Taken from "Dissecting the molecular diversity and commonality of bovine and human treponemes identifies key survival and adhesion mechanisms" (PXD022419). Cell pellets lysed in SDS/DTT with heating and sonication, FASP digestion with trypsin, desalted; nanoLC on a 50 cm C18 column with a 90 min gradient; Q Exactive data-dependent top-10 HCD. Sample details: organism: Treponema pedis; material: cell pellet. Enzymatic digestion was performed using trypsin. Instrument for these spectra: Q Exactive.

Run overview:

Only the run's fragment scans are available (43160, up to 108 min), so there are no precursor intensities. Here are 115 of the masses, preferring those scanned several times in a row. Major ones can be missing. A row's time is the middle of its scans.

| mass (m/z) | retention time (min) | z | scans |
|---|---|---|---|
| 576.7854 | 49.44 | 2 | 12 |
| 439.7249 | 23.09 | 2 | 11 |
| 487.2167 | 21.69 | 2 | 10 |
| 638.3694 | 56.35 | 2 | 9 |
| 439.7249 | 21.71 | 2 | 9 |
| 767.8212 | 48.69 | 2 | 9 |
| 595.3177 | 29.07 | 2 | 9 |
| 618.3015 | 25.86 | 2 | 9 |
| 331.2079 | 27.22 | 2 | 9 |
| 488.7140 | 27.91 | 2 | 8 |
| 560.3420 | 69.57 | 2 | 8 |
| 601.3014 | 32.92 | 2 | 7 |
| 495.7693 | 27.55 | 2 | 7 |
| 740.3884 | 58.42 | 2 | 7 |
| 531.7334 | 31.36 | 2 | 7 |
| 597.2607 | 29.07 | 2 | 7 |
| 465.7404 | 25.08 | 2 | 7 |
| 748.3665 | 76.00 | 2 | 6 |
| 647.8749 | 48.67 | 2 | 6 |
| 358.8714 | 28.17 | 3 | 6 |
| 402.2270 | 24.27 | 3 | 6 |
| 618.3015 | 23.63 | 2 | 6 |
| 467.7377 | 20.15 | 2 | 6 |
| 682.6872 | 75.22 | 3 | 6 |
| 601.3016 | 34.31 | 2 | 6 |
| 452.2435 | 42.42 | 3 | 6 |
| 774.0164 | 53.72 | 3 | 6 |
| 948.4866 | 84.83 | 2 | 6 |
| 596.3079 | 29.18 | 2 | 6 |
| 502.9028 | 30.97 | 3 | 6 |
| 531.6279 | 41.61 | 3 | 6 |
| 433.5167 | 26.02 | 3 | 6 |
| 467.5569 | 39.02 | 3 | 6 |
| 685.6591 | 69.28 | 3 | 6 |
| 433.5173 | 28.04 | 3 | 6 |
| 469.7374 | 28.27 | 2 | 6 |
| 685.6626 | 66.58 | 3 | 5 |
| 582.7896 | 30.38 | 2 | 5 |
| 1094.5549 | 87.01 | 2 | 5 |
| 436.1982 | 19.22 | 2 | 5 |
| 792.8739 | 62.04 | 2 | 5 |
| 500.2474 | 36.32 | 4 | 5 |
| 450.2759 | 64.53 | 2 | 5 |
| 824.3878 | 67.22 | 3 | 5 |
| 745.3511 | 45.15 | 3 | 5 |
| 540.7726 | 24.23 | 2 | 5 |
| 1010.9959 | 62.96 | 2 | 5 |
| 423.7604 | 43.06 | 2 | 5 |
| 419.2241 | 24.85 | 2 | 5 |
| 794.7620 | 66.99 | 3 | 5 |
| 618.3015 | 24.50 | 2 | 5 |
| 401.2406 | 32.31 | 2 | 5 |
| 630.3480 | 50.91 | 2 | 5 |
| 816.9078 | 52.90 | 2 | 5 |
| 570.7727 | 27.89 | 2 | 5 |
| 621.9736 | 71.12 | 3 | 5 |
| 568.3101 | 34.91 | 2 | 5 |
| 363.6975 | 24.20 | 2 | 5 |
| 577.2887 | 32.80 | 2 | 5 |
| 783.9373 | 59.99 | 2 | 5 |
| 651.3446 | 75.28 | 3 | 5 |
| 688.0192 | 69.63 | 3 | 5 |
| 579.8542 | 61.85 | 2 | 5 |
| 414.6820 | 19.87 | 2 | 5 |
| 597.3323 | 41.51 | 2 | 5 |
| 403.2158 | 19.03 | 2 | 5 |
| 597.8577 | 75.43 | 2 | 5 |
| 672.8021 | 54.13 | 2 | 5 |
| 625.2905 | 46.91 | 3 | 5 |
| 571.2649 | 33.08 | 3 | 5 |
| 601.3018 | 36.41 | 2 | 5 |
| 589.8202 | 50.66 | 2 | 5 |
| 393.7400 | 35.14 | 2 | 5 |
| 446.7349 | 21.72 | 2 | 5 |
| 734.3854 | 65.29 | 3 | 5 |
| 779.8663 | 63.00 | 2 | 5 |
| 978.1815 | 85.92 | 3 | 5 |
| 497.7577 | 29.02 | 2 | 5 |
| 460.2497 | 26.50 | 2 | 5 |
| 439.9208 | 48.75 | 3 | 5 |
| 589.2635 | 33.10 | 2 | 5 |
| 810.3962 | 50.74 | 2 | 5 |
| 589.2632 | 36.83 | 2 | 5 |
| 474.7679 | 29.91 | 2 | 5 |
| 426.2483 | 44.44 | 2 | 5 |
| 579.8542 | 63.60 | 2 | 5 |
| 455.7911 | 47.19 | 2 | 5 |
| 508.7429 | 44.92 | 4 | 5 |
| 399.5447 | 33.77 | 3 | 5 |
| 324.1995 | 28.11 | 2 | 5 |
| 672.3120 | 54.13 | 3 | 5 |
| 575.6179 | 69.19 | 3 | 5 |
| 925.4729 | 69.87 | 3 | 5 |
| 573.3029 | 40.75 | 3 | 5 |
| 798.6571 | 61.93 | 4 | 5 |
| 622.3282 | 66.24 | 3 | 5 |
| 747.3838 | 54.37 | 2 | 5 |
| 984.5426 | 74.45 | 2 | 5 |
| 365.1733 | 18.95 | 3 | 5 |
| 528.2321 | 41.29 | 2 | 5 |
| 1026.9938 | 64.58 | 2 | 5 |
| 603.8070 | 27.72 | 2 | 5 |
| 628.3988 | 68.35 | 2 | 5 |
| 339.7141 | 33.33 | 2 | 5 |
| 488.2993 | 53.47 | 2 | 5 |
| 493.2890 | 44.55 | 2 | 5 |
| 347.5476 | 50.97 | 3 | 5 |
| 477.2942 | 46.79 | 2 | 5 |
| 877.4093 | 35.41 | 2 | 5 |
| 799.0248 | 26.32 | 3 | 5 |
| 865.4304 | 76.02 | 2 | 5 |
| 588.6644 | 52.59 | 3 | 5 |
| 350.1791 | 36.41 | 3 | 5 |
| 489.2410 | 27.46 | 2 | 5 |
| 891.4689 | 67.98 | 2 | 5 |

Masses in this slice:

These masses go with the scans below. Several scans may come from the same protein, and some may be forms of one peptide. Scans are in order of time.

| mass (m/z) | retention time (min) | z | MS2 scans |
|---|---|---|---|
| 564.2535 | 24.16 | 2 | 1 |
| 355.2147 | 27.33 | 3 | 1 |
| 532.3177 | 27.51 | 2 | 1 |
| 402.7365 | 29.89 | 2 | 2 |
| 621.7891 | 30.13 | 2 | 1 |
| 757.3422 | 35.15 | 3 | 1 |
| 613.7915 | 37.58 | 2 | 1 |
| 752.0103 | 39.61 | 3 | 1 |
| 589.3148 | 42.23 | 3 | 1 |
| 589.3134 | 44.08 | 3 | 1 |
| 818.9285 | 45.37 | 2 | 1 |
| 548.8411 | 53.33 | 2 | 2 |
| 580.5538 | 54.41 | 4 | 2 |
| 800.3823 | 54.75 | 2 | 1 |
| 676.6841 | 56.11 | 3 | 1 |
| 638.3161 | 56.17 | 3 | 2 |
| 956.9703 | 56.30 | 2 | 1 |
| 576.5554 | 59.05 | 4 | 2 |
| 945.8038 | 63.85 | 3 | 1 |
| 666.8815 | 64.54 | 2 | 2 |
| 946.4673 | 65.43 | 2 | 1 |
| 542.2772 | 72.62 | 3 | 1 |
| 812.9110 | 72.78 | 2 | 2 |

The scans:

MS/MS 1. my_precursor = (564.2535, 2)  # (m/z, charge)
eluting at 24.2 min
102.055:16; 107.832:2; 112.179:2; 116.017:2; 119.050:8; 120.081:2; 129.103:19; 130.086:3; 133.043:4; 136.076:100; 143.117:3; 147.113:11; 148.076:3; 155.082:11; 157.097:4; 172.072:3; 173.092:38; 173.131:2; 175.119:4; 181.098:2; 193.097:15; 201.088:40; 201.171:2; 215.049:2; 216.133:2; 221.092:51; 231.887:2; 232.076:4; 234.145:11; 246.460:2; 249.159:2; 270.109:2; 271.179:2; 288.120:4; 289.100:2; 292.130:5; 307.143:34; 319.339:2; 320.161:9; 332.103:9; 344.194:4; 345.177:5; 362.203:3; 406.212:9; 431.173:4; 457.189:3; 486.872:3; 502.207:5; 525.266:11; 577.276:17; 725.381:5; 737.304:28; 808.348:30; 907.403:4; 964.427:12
Labelled peaks: 147.11 is y1; 307.14 is y2; 406.21 is y3; 577.28 is y5; 737.30 is y6; 808.35 is y7; 964.43 is y9; 221.09 is b2; 320.16 is b3; 129.10 is y1-H2O; 130.09 is y1-NH3; 193.10 is a2; 157.10 is int(GV); 172.07 is int(GN); 232.08 is int(AC[Carbamidomethyl]); 332.10 is int(C[Carbamidomethyl]GN); 431.17 is int(C[Carbamidomethyl]GNV); 133.04 is imm C(cam); 136.08 is imm Y
Peptide matches:
1. YGVAC[Carbamidomethyl]GNVC[Carbamidomethyl]K 0.99

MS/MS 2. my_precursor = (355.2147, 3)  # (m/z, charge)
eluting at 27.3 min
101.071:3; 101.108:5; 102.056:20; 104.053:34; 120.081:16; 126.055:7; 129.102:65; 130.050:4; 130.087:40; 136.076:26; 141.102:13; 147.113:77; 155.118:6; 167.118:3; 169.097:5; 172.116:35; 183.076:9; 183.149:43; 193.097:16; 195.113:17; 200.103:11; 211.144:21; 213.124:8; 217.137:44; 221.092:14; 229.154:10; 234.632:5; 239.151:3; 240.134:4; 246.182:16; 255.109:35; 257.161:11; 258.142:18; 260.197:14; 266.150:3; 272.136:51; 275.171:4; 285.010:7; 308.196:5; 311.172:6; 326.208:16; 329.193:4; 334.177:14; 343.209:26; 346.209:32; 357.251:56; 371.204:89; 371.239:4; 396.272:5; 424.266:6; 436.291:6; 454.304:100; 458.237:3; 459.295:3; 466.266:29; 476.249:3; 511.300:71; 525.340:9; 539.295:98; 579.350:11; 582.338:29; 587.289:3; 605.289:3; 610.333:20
Labelled peaks: 147.11 is y1; 260.20 is y2; 357.25 is y3; 454.30 is y4; 525.34 is y5; 272.14 is b2; 371.20 is b3; 234.63 is b4++; 539.30 is b5; 610.33 is b6; 129.10 is y1-H2O; 130.09 is y1-NH3; 436.29 is y4-H2O; 579.35 is y6-NH3; 255.11 is b2-NH3; 343.21 is a3; 511.30 is a5; 582.34 is a6; 141.10 is int(PA-CO); 167.12 is int(PP-CO); 169.10 is int(PA); 183.15 is int(PI-CO); 195.11 is int(PP); 211.14 is int(PI); 240.13 is int(PAA); 266.15 is int(APP); 308.20 is int(PPI); 424.27 is int(RVPA); 101.11 is imm K
Peptide matches:
1. DRVPAAPPIK 0.99

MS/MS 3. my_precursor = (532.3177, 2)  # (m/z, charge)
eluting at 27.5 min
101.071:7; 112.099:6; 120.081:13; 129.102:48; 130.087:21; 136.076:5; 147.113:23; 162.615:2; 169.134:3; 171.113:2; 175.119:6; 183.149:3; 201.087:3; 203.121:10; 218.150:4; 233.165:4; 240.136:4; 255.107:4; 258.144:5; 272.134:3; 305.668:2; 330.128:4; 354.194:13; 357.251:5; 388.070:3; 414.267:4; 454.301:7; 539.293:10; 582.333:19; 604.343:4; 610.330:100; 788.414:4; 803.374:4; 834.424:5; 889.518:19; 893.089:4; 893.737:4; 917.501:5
The same neutral mass as scan 2, in a different charge state and at about the same time. Recurring here: scan 2's b2, b5, b6, y1, y3 and y4.
Labelled peaks: 147.11 is y1; 357.25 is y3; 454.30 is y4; 272.13 is b2; 539.29 is b5; 610.33 is b6; 305.67 is b6++; 354.19 is b7++; 129.10 is y1-H2O; 130.09 is y1-NH3; 255.11 is b2-NH3; 582.33 is a6; 240.14 is int(PAA)
Peptide matches:
1. DRVPAAPPIK 0.98

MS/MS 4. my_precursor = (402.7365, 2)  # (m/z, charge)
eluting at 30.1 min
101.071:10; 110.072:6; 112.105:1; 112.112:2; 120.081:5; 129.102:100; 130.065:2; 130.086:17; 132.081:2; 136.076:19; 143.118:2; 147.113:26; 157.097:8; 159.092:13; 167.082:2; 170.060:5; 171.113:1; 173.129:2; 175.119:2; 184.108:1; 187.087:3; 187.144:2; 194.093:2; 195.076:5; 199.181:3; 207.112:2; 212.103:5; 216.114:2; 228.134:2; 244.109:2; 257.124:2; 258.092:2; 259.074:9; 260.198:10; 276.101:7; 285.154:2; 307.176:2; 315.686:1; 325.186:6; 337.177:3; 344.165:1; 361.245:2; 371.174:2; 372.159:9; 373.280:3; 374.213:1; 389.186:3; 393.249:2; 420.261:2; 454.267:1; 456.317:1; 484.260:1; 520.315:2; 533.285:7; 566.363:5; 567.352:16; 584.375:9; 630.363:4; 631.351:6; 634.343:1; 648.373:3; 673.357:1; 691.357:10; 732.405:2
Labelled peaks: 147.11 is y1; 260.20 is y2; 373.28 is y3; 520.32 is y4; 648.37 is y5; 157.10 is b2; 285.15 is b3; 130.09 is y1-NH3; 456.32 is y4-CH4SO; 584.38 is y5-CH4SO; 631.35 is y5-NH3; 129.10 is a2; 228.13 is int(VQ); 276.10 is int(QM[Oxidation]); 374.21 is int(M[Oxidation]LI); 389.19 is int(QM[Oxidation]L); 101.07 is imm Q
Peptide matches:
1. GVQM[Oxidation]LIK 0.99

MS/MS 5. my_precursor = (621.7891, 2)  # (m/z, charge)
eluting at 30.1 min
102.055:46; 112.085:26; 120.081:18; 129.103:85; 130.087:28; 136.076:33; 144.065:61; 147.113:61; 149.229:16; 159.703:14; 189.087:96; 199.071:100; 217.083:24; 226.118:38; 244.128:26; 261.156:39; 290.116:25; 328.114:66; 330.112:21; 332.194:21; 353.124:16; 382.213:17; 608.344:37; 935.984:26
Labelled peaks: 147.11 is y1; 261.16 is y2; 332.19 is y3; 608.34 is y5; 217.08 is b2; 129.10 is y1-H2O; 130.09 is y1-NH3; 244.13 is y2-NH3; 199.07 is b2-H2O; 328.11 is b3-H2O; 189.09 is a2; 290.12 is int(AM[Oxidation]A); 102.06 is imm E; 136.08 is imm Y
Peptide matches:
1. DTEAM[Oxidation]ALYANK 0.99

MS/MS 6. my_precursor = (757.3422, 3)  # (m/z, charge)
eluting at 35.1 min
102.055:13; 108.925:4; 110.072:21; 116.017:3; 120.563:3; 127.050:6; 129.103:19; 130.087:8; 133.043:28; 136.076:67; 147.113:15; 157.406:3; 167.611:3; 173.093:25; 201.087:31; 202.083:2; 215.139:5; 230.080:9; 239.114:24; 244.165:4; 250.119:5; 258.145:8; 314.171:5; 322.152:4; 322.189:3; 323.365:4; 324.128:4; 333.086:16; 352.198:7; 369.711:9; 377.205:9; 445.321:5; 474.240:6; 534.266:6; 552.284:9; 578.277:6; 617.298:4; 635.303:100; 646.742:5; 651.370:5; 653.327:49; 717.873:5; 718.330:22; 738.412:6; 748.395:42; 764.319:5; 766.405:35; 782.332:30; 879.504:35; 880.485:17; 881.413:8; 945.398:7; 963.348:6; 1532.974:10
Labelled peaks: 147.11 is y1; 377.21 is y3; 578.28 is y5; 635.30 is y6; 782.33 is y7; 945.40 is y8; 201.09 is b2; 314.17 is b3; 552.28 is b5; 653.33 is b6; 766.41 is b7; 879.50 is b8; 129.10 is y1-H2O; 130.09 is y1-NH3; 258.15 is y2-H2O; 617.30 is y6-H2O; 764.32 is y7-H2O; 534.27 is b5-H2O; 748.40 is b7-H2O; 173.09 is a2; 738.41 is a7; 202.08 is int(SN); 215.14 is int(IT); 239.11 is int(TH); 333.09 is int(C[Carbamidomethyl]GD); 352.20 is int(ITH); 102.06 is imm E; 110.07 is imm H; 133.04 is imm C(cam); 136.08 is imm Y
Peptide matches:
1. AEITHTIIC[Carbamidomethyl]GDNYM[Oxidation]GSNTEK 0.99

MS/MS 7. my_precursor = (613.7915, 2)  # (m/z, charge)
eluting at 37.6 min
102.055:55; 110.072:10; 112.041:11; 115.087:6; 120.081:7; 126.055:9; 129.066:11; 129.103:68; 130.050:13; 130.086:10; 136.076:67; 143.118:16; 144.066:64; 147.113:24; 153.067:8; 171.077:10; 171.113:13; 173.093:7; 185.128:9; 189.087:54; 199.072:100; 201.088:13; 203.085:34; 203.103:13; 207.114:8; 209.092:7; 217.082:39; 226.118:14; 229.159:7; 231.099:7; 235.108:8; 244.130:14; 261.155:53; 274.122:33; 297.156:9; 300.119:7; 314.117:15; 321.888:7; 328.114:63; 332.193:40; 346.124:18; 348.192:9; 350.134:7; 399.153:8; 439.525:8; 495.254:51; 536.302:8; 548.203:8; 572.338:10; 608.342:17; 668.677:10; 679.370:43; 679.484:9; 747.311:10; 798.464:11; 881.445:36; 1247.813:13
Compared with scan 5, the neutral mass is about 16.00 Da lighter. The peaks in common include that scan's b2, y1, y2, y3 and y5.
Labelled peaks: 147.11 is y1; 261.16 is y2; 332.19 is y3; 495.25 is y4; 608.34 is y5; 679.37 is y6; 881.45 is y8; 217.08 is b2; 346.12 is b3; 548.20 is b5; 129.10 is y1-H2O; 130.09 is y1-NH3; 244.13 is y2-NH3; 199.07 is b2-H2O; 328.11 is b3-H2O; 399.15 is b4-H2O; 189.09 is a2; 173.09 is int(EA-CO); 185.13 is int(AL); 201.09 is int(EA); 203.09 is int(AM); 203.10 is int(TE-CO); 207.11 is int(YA-CO); 231.10 is int(TE); 235.11 is int(YA); 274.12 is int(AMA); 348.19 is int(ALY); 102.06 is imm E; 136.08 is imm Y
Peptide matches:
1. DTEAMALYANK 0.99

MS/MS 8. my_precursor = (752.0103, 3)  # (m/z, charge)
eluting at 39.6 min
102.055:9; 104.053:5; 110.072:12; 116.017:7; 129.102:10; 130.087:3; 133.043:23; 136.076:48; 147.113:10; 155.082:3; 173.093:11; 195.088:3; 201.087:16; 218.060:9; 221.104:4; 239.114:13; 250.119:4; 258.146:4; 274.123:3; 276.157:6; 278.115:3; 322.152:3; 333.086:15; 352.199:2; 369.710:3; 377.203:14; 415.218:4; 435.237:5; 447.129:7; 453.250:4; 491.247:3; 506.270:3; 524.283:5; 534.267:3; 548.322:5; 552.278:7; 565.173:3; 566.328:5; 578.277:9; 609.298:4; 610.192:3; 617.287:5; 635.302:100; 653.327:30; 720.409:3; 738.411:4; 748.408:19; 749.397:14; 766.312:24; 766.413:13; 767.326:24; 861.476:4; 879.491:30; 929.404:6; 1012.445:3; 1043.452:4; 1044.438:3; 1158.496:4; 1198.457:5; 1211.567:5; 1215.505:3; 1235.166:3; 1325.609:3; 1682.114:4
Relative to scan 6, this peptide measures about 16.00 Da lighter. Shared peaks include scan 6's b5, b6, b7, b8, y1, y3, y5 and y6. Shifted by that mass: that scan's y8 to 929.40.
Labelled peaks: 147.11 is y1; 276.16 is y2; 377.20 is y3; 491.25 is y4; 578.28 is y5; 635.30 is y6; 929.40 is y8; 1043.45 is y9; 1158.50 is y10; 1215.51 is y11; 201.09 is b2; 415.22 is b4; 552.28 is b5; 653.33 is b6; 766.41 is b7; 879.49 is b8; 1211.57 is b11; 1325.61 is b12; 129.10 is y1-H2O; 130.09 is y1-NH3; 258.15 is y2-H2O; 617.29 is y6-H2O; 1198.46 is y11-NH3; 534.27 is b5-H2O; 748.41 is b7-H2O; 861.48 is b8-H2O; 173.09 is a2; 524.28 is a5; 738.41 is a7; 218.06 is int(C[Carbamidomethyl]G); 221.10 is int(TH-H2O); 239.11 is int(TH); 250.12 is int(NY-CO); 274.12 is int(IC[Carbamidomethyl]); 278.12 is int(NY); 333.09 is int(C[Carbamidomethyl]GD); 352.20 is int(ITH); 447.13 is int(C[Carbamidomethyl]GDN); 102.06 is imm E; 104.05 is imm M; 110.07 is imm H; 133.04 is imm C(cam); 136.08 is imm Y
Peptide matches:
1. AEITHTIIC[Carbamidomethyl]GDNYMGSNTEK 0.99

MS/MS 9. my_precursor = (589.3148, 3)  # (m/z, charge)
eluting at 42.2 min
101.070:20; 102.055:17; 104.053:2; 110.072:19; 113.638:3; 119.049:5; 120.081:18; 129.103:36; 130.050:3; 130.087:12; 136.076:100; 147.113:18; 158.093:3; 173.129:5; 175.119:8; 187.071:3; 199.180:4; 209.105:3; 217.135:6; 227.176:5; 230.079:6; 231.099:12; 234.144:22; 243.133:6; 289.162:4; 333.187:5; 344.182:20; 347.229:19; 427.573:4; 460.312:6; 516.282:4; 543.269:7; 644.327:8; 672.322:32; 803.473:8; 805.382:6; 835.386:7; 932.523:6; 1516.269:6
Labelled peaks: 147.11 is y1; 234.14 is y2; 347.23 is y3; 460.31 is y4; 803.47 is y7; 543.27 is b5; 672.32 is b6; 835.39 is b7; 129.10 is y1-H2O; 130.09 is y1-NH3; 644.33 is a6; 187.07 is int(GE); 199.18 is int(LI-CO); 227.18 is int(LI); 231.10 is int(TE); 243.13 is int(EL); 344.18 is int(TEL); 101.07 is imm Q; 102.06 is imm E; 136.08 is imm Y
Peptide matches:
1. KLN[Deamidated]GEEYQTELIISK 0.95

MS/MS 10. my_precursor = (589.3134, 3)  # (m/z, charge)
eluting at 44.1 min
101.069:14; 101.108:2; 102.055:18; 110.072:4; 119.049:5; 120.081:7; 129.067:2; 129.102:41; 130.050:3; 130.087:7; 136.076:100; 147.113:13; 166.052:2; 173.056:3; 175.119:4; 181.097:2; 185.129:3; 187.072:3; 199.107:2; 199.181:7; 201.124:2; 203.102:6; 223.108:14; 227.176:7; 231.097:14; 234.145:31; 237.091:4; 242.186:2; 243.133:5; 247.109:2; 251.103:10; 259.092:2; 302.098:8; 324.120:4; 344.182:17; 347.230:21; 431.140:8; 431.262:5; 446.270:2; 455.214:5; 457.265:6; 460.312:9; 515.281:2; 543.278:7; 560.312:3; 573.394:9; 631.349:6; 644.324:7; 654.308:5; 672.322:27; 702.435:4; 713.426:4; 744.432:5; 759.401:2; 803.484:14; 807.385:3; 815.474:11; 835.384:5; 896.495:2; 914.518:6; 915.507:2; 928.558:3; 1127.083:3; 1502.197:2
Same precursor as scan 9, but 2 min later. Recurring here: scan 9's b5, b6, b7, y1, y2, y3, y4 and y7.
Labelled peaks: 147.11 is y1; 234.15 is y2; 347.23 is y3; 460.31 is y4; 573.39 is y5; 702.44 is y6; 803.48 is y7; 242.19 is b2; 543.28 is b5; 672.32 is b6; 835.38 is b7; 129.10 is y1-H2O; 130.09 is y1-NH3; 914.52 is y8-NH3; 199.11 is b4-NH3++; 654.31 is b6-H2O; 101.11 is a1; 515.28 is a5; 644.32 is a6; 807.39 is a7; 173.06 is int(N[Deamidated]G); 187.07 is int(GE); 199.18 is int(LI-CO); 201.12 is int(IS); 203.10 is int(TE-CO); 227.18 is int(LI); 231.10 is int(TE); 243.13 is int(EL); 259.09 is int(EE); 302.10 is int(N[Deamidated]GE); 344.18 is int(TEL); 431.14 is int(N[Deamidated]GEE); 457.27 is int(TELI); 102.06 is imm E; 136.08 is imm Y
Peptide matches:
1. KLN[Deamidated]GEEYQTELIISK 0.95

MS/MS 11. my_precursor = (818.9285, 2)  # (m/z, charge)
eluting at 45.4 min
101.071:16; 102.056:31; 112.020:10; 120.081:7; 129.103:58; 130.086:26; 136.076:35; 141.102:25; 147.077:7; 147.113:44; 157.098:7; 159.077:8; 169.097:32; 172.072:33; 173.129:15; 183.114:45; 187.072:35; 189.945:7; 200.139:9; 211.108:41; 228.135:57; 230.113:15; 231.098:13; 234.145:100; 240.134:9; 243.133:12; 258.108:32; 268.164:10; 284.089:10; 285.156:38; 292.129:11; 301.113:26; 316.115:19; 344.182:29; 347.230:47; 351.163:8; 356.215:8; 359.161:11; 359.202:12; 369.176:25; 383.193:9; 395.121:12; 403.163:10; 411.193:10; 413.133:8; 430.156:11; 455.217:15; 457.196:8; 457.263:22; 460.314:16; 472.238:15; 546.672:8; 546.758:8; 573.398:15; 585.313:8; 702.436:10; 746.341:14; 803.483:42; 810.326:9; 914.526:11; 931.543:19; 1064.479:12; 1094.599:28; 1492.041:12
Relative to scan 10, this peptide measures about 129.08 Da lighter. Shared peaks include scan 10's y1, y2, y3, y4, y5, y6 and y7.
Labelled peaks: 147.11 is y1; 234.15 is y2; 347.23 is y3; 460.31 is y4; 573.40 is y5; 702.44 is y6; 803.48 is y7; 931.54 is y8; 228.14 is b2; 285.16 is b3; 129.10 is y1-H2O; 130.09 is y1-NH3; 914.53 is y8-NH3; 211.11 is b2-NH3; 200.14 is a2; 159.08 is int(GE-CO); 172.07 is int(NG); 187.07 is int(GE); 230.11 is int(QT); 231.10 is int(TE); 243.13 is int(EL); 292.13 is int(YQ); 301.11 is int(NGE); 316.12 is int(GEE); 344.18 is int(TEL); 430.16 is int(NGEE); 457.26 is int(TELI); 472.24 is int(QTEL); 101.07 is imm Q; 102.06 is imm E; 136.08 is imm Y
Peptide matches:
1. LNGEEYQTELIISK 0.99

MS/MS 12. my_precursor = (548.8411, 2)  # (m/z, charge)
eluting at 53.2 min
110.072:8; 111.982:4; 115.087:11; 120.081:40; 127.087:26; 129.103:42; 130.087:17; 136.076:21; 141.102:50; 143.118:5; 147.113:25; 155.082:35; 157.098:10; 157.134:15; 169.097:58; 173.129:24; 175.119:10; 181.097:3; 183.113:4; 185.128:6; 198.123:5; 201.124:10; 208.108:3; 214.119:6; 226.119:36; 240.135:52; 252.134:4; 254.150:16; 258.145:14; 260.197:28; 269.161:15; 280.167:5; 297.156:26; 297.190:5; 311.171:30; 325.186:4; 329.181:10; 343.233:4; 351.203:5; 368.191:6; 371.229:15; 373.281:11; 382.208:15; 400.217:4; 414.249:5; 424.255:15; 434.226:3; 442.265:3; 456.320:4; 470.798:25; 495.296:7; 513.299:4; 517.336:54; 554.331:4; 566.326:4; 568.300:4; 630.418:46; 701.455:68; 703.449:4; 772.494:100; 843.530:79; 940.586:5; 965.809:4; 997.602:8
Labelled peaks: 147.11 is y1; 260.20 is y2; 373.28 is y3; 517.34 is y5; 630.42 is y6; 701.46 is y7; 772.49 is y8; 843.53 is y9; 940.59 is y10; 470.80 is y10++; 997.60 is y11; 157.10 is b2; 254.15 is b3; 325.19 is b4; 130.09 is y1-NH3; 129.10 is a2; 297.19 is a4; 127.09 is int(GP-CO); 141.10 is int(PA-CO); 155.08 is int(GP); 157.13 is int(AI-CO); 169.10 is int(PA); 173.13 is int(SI-CO); 183.11 is int(SI-H2O); 185.13 is int(AI); 201.12 is int(SI); 214.12 is int(AAA); 226.12 is int(GPA); 240.14 is int(PAA); 258.15 is int(IGS); 297.16 is int(GPAA); 311.17 is int(PAAA); 329.18 is int(AIGS); 371.23 is int(IGSI); 424.26 is int(PAAAI)
Peptide matches:
1. VGPAAAIGSILK 0.99

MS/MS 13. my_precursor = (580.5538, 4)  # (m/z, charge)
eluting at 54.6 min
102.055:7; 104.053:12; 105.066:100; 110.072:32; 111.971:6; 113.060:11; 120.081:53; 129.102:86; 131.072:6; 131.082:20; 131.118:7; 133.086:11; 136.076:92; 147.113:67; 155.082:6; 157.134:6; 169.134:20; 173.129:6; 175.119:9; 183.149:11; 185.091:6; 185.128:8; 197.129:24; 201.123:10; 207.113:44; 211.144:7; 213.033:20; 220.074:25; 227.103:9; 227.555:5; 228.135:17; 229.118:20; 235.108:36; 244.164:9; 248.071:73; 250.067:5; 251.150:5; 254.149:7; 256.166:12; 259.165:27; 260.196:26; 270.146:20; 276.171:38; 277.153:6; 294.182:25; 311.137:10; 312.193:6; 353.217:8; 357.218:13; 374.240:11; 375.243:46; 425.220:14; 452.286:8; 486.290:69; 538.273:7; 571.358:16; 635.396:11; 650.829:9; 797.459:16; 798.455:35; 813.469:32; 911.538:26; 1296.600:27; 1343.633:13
Labelled peaks: 147.11 is y1; 294.18 is y2; 425.22 is y3; 650.83 is y11++; 276.17 is b2; 375.24 is b3; 571.36 is b5; 129.10 is y1-H2O; 277.15 is y2-NH3; 228.14 is b4-NH3++; 254.15 is int(PGV); 102.06 is imm E; 104.05 is imm M; 110.07 is imm H; 120.08 is imm F
Peptide matches:
1. FKVPVITSM[Oxidation]HIENPGVEMFK 0.85

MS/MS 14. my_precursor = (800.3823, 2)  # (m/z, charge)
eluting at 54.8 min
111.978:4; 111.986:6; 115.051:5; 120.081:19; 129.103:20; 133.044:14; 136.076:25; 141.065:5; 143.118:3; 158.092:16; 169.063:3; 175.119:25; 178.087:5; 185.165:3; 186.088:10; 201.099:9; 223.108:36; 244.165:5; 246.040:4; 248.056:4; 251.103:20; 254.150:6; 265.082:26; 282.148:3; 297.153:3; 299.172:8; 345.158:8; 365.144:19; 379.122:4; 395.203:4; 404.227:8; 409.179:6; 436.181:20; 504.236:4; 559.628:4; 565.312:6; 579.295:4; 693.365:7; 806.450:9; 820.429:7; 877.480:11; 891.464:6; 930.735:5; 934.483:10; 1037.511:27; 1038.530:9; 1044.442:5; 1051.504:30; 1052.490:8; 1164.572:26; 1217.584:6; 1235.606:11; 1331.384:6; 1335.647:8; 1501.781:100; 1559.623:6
Labelled peaks: -
Peptide matches: no confident match

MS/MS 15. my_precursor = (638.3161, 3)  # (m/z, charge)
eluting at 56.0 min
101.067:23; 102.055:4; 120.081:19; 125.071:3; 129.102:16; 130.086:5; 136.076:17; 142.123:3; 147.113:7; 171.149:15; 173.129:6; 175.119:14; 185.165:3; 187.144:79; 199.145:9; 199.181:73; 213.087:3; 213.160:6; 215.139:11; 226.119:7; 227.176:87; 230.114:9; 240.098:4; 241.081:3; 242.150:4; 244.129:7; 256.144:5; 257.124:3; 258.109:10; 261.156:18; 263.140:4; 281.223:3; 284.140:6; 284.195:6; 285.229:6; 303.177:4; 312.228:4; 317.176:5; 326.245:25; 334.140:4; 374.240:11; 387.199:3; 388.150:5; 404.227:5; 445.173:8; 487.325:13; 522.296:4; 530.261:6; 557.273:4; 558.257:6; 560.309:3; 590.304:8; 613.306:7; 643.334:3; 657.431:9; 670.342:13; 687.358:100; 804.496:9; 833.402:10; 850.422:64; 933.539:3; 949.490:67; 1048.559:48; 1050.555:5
Labelled peaks: 175.12 is y1; 613.31 is y5; 227.18 is b2; 199.18 is a2; 240.10 is int(GAE-H2O); 242.15 is int(LGA); 258.11 is int(GAE); 102.06 is imm E; 120.08 is imm F; 136.08 is imm Y
Peptide matches:
1. ILSGEETLGAEAEGYFAR 0.60
Further peaks fit a co-eluting peptide: LLVVYPWTQR, 2+, precursor 637.87. Ions: 303.18 is y2; 326.25 is b3; 404.23 is y3; 590.30 is y4; 687.36 is y5; 850.42 is y6; 949.49 is y7; 1048.56 is y8

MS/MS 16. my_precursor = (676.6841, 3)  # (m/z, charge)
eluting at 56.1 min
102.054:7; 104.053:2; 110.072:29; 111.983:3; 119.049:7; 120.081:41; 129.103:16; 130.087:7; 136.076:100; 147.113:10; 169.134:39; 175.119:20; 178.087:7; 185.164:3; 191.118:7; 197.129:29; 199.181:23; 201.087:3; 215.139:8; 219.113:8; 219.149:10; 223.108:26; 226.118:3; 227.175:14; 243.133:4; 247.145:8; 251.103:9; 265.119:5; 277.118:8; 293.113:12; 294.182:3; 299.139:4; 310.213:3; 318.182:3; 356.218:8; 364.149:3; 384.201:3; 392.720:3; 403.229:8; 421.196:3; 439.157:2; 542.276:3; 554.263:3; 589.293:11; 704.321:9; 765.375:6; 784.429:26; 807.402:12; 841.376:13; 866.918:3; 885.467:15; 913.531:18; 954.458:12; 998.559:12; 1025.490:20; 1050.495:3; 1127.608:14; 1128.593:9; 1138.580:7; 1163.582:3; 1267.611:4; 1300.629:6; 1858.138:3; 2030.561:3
Labelled peaks: 147.11 is y1; 294.18 is y2; 554.26 is y4; 807.40 is y7; 1050.50 is y9; 1163.58 is y10; 1300.63 is y11; 866.92 is y15++; 197.13 is b2; 129.10 is y1-H2O; 130.09 is y1-NH3; 169.13 is a2; 310.21 is int(PVI); 102.05 is imm E; 104.05 is imm M; 110.07 is imm H; 120.08 is imm F
Peptide matches:
1. VPVITSMHIENPGVEMFK 0.99
Further peaks fit a co-eluting peptide: YSYEAFELALHDADVER, 3+, precursor 676.65. Ions: 175.12 is y1; 251.10 is b2; 403.23 is y3; 589.29 is y5; 704.32 is y6; 841.38 is y7; 1138.58 is y10

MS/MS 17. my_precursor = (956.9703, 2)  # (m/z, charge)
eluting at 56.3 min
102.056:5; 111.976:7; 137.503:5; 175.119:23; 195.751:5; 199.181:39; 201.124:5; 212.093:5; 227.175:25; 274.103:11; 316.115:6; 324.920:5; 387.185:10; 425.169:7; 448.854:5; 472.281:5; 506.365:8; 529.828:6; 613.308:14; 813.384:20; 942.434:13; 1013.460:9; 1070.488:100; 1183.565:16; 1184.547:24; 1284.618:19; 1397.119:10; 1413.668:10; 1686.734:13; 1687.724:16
Labelled peaks: 175.12 is y1; 613.31 is y5; 813.38 is y7; 942.43 is y8; 1013.46 is y9; 1070.49 is y10; 1183.57 is y11; 1284.62 is y12; 1413.67 is y13; 1686.73 is y16; 227.18 is b2; 199.18 is a2; 201.12 is int(LS); 274.10 is int(SGE); 316.12 is int(GEE); 387.19 is int(LSGE); 102.06 is imm E; 1687.72 is y16 isotope
Peptide matches:
1. ILSGEETLGAEAEGYFAR 0.99

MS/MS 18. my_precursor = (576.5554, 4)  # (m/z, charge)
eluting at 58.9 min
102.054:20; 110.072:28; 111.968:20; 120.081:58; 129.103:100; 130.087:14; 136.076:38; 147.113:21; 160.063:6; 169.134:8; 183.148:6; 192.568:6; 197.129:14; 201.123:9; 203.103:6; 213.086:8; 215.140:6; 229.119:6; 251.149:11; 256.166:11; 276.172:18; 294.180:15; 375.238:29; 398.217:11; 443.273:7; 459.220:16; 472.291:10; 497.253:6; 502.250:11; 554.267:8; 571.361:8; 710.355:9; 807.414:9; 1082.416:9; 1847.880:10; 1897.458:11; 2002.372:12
Compared with scan 13, this peptide measures about 15.99 Da lighter. The peaks in common include scan 13's b2, b3, b5, y1 and y2.
Labelled peaks: 147.11 is y1; 294.18 is y2; 554.27 is y4; 710.36 is y6; 807.41 is y7; 276.17 is b2; 375.24 is b3; 472.29 is b4; 571.36 is b5; 129.10 is y1-H2O; 130.09 is y1-NH3; 102.05 is imm E; 110.07 is imm H; 120.08 is imm F
Peptide matches:
1. FKVPVITSMHIENPGVEMFK 0.90

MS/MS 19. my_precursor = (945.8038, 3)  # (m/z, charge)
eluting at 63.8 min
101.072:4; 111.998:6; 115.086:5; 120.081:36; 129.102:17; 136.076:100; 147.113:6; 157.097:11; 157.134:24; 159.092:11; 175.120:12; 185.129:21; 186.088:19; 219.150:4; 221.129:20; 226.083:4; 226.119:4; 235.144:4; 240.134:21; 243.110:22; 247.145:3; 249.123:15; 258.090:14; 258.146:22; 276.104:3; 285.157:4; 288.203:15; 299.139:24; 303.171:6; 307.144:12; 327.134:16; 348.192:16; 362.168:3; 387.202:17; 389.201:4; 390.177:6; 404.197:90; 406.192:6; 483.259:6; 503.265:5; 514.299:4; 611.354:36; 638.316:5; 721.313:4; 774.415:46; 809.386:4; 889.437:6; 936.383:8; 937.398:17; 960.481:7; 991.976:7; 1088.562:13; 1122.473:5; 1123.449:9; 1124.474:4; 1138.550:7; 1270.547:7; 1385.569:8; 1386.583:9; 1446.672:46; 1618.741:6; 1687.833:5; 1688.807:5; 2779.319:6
Labelled peaks: 175.12 is y1; 288.20 is y2; 514.30 is y4; 611.35 is y5; 774.42 is y6; 889.44 is y7; 960.48 is y8; 1088.56 is y9; 1446.67 is y13; 1687.83 is y16; 185.13 is b2; 348.19 is b3; 157.13 is a2; 243.11 is int(NQ); 285.16 is int(GIGG); 299.14 is int(YY-CO); 327.13 is int(YY); 390.18 is int(NQF); 101.07 is imm Q; 120.08 is imm F; 136.08 is imm Y
Peptide matches:
1. AIYYVNQFFAGIGGEDKADYPPEIR via the M+2 peak 0.98

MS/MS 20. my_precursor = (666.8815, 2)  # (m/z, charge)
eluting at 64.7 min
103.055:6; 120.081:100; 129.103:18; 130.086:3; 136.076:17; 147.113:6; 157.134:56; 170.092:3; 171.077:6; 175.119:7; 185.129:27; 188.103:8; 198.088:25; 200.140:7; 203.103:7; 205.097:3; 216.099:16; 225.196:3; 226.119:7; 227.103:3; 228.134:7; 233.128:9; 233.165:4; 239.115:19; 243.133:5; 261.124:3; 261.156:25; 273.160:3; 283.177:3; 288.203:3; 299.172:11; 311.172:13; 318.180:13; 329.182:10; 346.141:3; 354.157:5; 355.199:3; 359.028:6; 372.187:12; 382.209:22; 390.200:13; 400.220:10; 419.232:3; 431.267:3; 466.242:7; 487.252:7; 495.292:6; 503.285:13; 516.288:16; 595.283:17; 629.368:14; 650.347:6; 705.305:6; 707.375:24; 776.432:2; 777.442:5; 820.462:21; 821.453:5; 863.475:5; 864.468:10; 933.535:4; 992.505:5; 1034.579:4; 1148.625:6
Labelled peaks: 147.11 is y1; 261.16 is y2; 390.20 is y3; 503.29 is y4; 650.35 is y5; 707.38 is y6; 820.46 is y7; 933.54 is y8; 1034.58 is y9; 1148.63 is y10; 185.13 is b2; 299.17 is b3; 400.22 is b4; 129.10 is y1-H2O; 130.09 is y1-NH3; 372.19 is y3-H2O; 382.21 is b4-H2O; 495.29 is b5-H2O; 157.13 is a2; 188.10 is int(NT-CO); 198.09 is int(NT-H2O); 200.14 is int(IN-CO); 205.10 is int(GF); 216.10 is int(NT); 228.13 is int(IN); 243.13 is int(LE); 311.17 is int(INT-H2O); 318.18 is int(LGF); 329.18 is int(INT); 431.27 is int(ILGF); 120.08 is imm F
Peptide matches:
1. AINTILGFLENK 0.99

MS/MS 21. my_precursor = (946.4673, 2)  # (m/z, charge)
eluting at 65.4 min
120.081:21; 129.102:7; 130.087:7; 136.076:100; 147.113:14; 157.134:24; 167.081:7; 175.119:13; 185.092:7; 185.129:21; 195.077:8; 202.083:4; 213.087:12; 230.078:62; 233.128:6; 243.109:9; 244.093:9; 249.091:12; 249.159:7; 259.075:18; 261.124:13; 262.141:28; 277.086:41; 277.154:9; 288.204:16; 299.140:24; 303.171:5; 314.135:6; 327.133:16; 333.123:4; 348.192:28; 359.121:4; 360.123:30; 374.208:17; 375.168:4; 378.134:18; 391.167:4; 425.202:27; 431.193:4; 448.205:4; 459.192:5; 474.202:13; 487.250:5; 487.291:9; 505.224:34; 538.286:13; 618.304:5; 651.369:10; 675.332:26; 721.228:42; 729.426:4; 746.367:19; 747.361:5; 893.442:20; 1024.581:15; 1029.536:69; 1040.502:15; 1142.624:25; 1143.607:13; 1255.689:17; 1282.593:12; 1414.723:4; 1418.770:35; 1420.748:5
Labelled peaks: 147.11 is y1; 262.14 is y2; 448.21 is y4; 505.22 is y5; 618.30 is y6; 675.33 is y7; 746.37 is y8; 893.44 is y9; 1040.50 is y10; 1282.59 is y12; 185.13 is b2; 348.19 is b3; 129.10 is y1-H2O; 130.09 is y1-NH3; 157.13 is a2; 244.09 is int(GGE); 359.12 is int(GGED); 120.08 is imm F; 136.08 is imm Y
Peptide matches:
1. AIYYVNQFFAGIGGEDK 0.99
Further peaks fit a co-eluting peptide: M[Oxidation]ETVFENPYILIYDK, 2+, precursor 945.97. Ions: 277.09 is b2; 378.13 is b3; 425.20 is y3; 538.29 is y4; 651.37 is y5; 1414.72 is y11

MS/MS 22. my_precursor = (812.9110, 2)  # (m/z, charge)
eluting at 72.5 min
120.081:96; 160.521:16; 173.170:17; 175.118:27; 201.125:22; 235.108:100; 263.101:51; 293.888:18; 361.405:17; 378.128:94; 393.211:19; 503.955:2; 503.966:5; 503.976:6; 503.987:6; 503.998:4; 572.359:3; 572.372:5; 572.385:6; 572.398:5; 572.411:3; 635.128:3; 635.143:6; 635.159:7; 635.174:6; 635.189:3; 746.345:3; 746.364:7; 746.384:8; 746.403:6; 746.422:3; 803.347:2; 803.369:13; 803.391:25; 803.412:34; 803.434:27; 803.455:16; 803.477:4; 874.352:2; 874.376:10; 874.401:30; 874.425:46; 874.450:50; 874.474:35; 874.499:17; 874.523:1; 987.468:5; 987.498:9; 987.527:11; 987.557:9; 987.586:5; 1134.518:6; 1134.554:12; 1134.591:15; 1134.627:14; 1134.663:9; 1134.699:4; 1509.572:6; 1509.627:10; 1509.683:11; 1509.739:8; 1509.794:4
Labelled peaks: 175.12 is y1; 803.41 is y8; 874.45 is y9; 987.53 is y10; 1134.59 is y11; 1509.79 is y14; 263.10 is b2; 378.13 is b3; 746.38 is y14-H2O++; 235.11 is a2; 120.08 is imm F
Peptide matches:
1. DFDIFIAGPAFQAGR 0.99

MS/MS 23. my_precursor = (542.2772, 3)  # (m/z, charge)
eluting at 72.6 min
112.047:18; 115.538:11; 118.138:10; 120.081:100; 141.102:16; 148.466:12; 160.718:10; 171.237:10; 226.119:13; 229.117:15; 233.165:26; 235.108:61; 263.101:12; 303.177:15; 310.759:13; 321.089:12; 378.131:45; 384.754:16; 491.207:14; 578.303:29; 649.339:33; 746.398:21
Labelled peaks: 303.18 is y3; 578.30 is y5; 649.34 is y6; 746.40 is y7; 263.10 is b2; 378.13 is b3; 491.21 is b4; 235.11 is a2; 226.12 is int(AGP); 229.12 is int(DI); 120.08 is imm F
Peptide matches:
1. DFDIFIAGPAFQAGR 0.99

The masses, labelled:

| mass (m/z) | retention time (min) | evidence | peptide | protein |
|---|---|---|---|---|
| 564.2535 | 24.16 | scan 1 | YGVAC[Carbamidomethyl]GNVC[Carbamidomethyl]K | Betaine reductase complex component B subunitgamma (S5ZRD6) |
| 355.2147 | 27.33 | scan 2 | DRVPAAPPIK | Betaine reductase complex component B subunitgamma (S5ZRD6) |
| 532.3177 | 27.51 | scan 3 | DRVPAAPPIK | Betaine reductase complex component B subunitgamma (S5ZRD6) |
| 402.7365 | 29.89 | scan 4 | GVQM[Oxidation]LIK | Betaine reductase complex component B subunitgamma (S5ZRD6) |
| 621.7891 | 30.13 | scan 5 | DTEAM[Oxidation]ALYANK | Betaine reductase complex component B subunitgamma (S5ZRD6) |
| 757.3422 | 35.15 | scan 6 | AEITHTIIC[Carbamidomethyl]GDNYM[Oxidation]GSNTEK | Betaine reductase complex component B subunitgamma (S5ZRD6) |
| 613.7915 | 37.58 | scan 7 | DTEAMALYANK | Betaine reductase complex component B subunitgamma (S5ZRD6) |
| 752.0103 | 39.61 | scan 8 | AEITHTIIC[Carbamidomethyl]GDNYMGSNTEK | Betaine reductase complex component B subunitgamma (S5ZRD6) |
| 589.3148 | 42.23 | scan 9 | KLN[Deamidated]GEEYQTELIISK | Betaine reductase complex component B subunitgamma (S5ZRD6) |
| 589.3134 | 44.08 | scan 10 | KLN[Deamidated]GEEYQTELIISK | Betaine reductase complex component B subunitgamma (S5ZRD6) |
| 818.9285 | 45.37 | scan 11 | LNGEEYQTELIISK | Betaine reductase complex component B subunitgamma (S5ZRD6) |
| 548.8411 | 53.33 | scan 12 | VGPAAAIGSILK | Betaine reductase complex component B subunitgamma (S5ZRD6) |
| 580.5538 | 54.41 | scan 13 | FKVPVITSM[Oxidation]HIENPGVEMFK | Betaine reductase complex component B subunitgamma (S5ZRD6) |
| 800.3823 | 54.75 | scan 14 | not assigned | - |
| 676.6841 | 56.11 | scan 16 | VPVITSMHIENPGVEMFK | Betaine reductase complex component B subunitgamma (S5ZRD6) |
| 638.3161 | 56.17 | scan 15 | ILSGEETLGAEAEGYFAR (uncertain) | Betaine reductase complex component B subunitgamma (S5ZRD6), if the peptide is right |
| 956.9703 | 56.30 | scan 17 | ILSGEETLGAEAEGYFAR | Betaine reductase complex component B subunitgamma (S5ZRD6) |
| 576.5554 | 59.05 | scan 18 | FKVPVITSMHIENPGVEMFK | Betaine reductase complex component B subunitgamma (S5ZRD6) |
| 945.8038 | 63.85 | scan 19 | AIYYVNQFFAGIGGEDKADYPPEIR via the M+2 peak | Betaine reductase complex component B subunitgamma (S5ZRD6) |
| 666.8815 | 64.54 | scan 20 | AINTILGFLENK | Betaine reductase complex component B subunitgamma (S5ZRD6) |
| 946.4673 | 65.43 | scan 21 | AIYYVNQFFAGIGGEDK | Betaine reductase complex component B subunitgamma (S5ZRD6) |
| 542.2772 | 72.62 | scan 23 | DFDIFIAGPAFQAGR | Betaine reductase complex component B subunitgamma (S5ZRD6) |
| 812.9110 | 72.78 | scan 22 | DFDIFIAGPAFQAGR | Betaine reductase complex component B subunitgamma (S5ZRD6) |

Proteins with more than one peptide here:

- Scans 1, 2, 3, 4, 5, 6, 7, 8, 9, 10, 11, 12, 13, 16, 17, 18, 19, 20, 21, 22 and 23: 15 peptides of Betaine reductase complex component B subunitgamma (TPE_0062, S5ZRD6, Treponema pedis). These scans cover residues 4-28, 32-100, 106-125, 143-171, 189-210 and 212-221 of its 347 residues. Scan 15 may belong here too.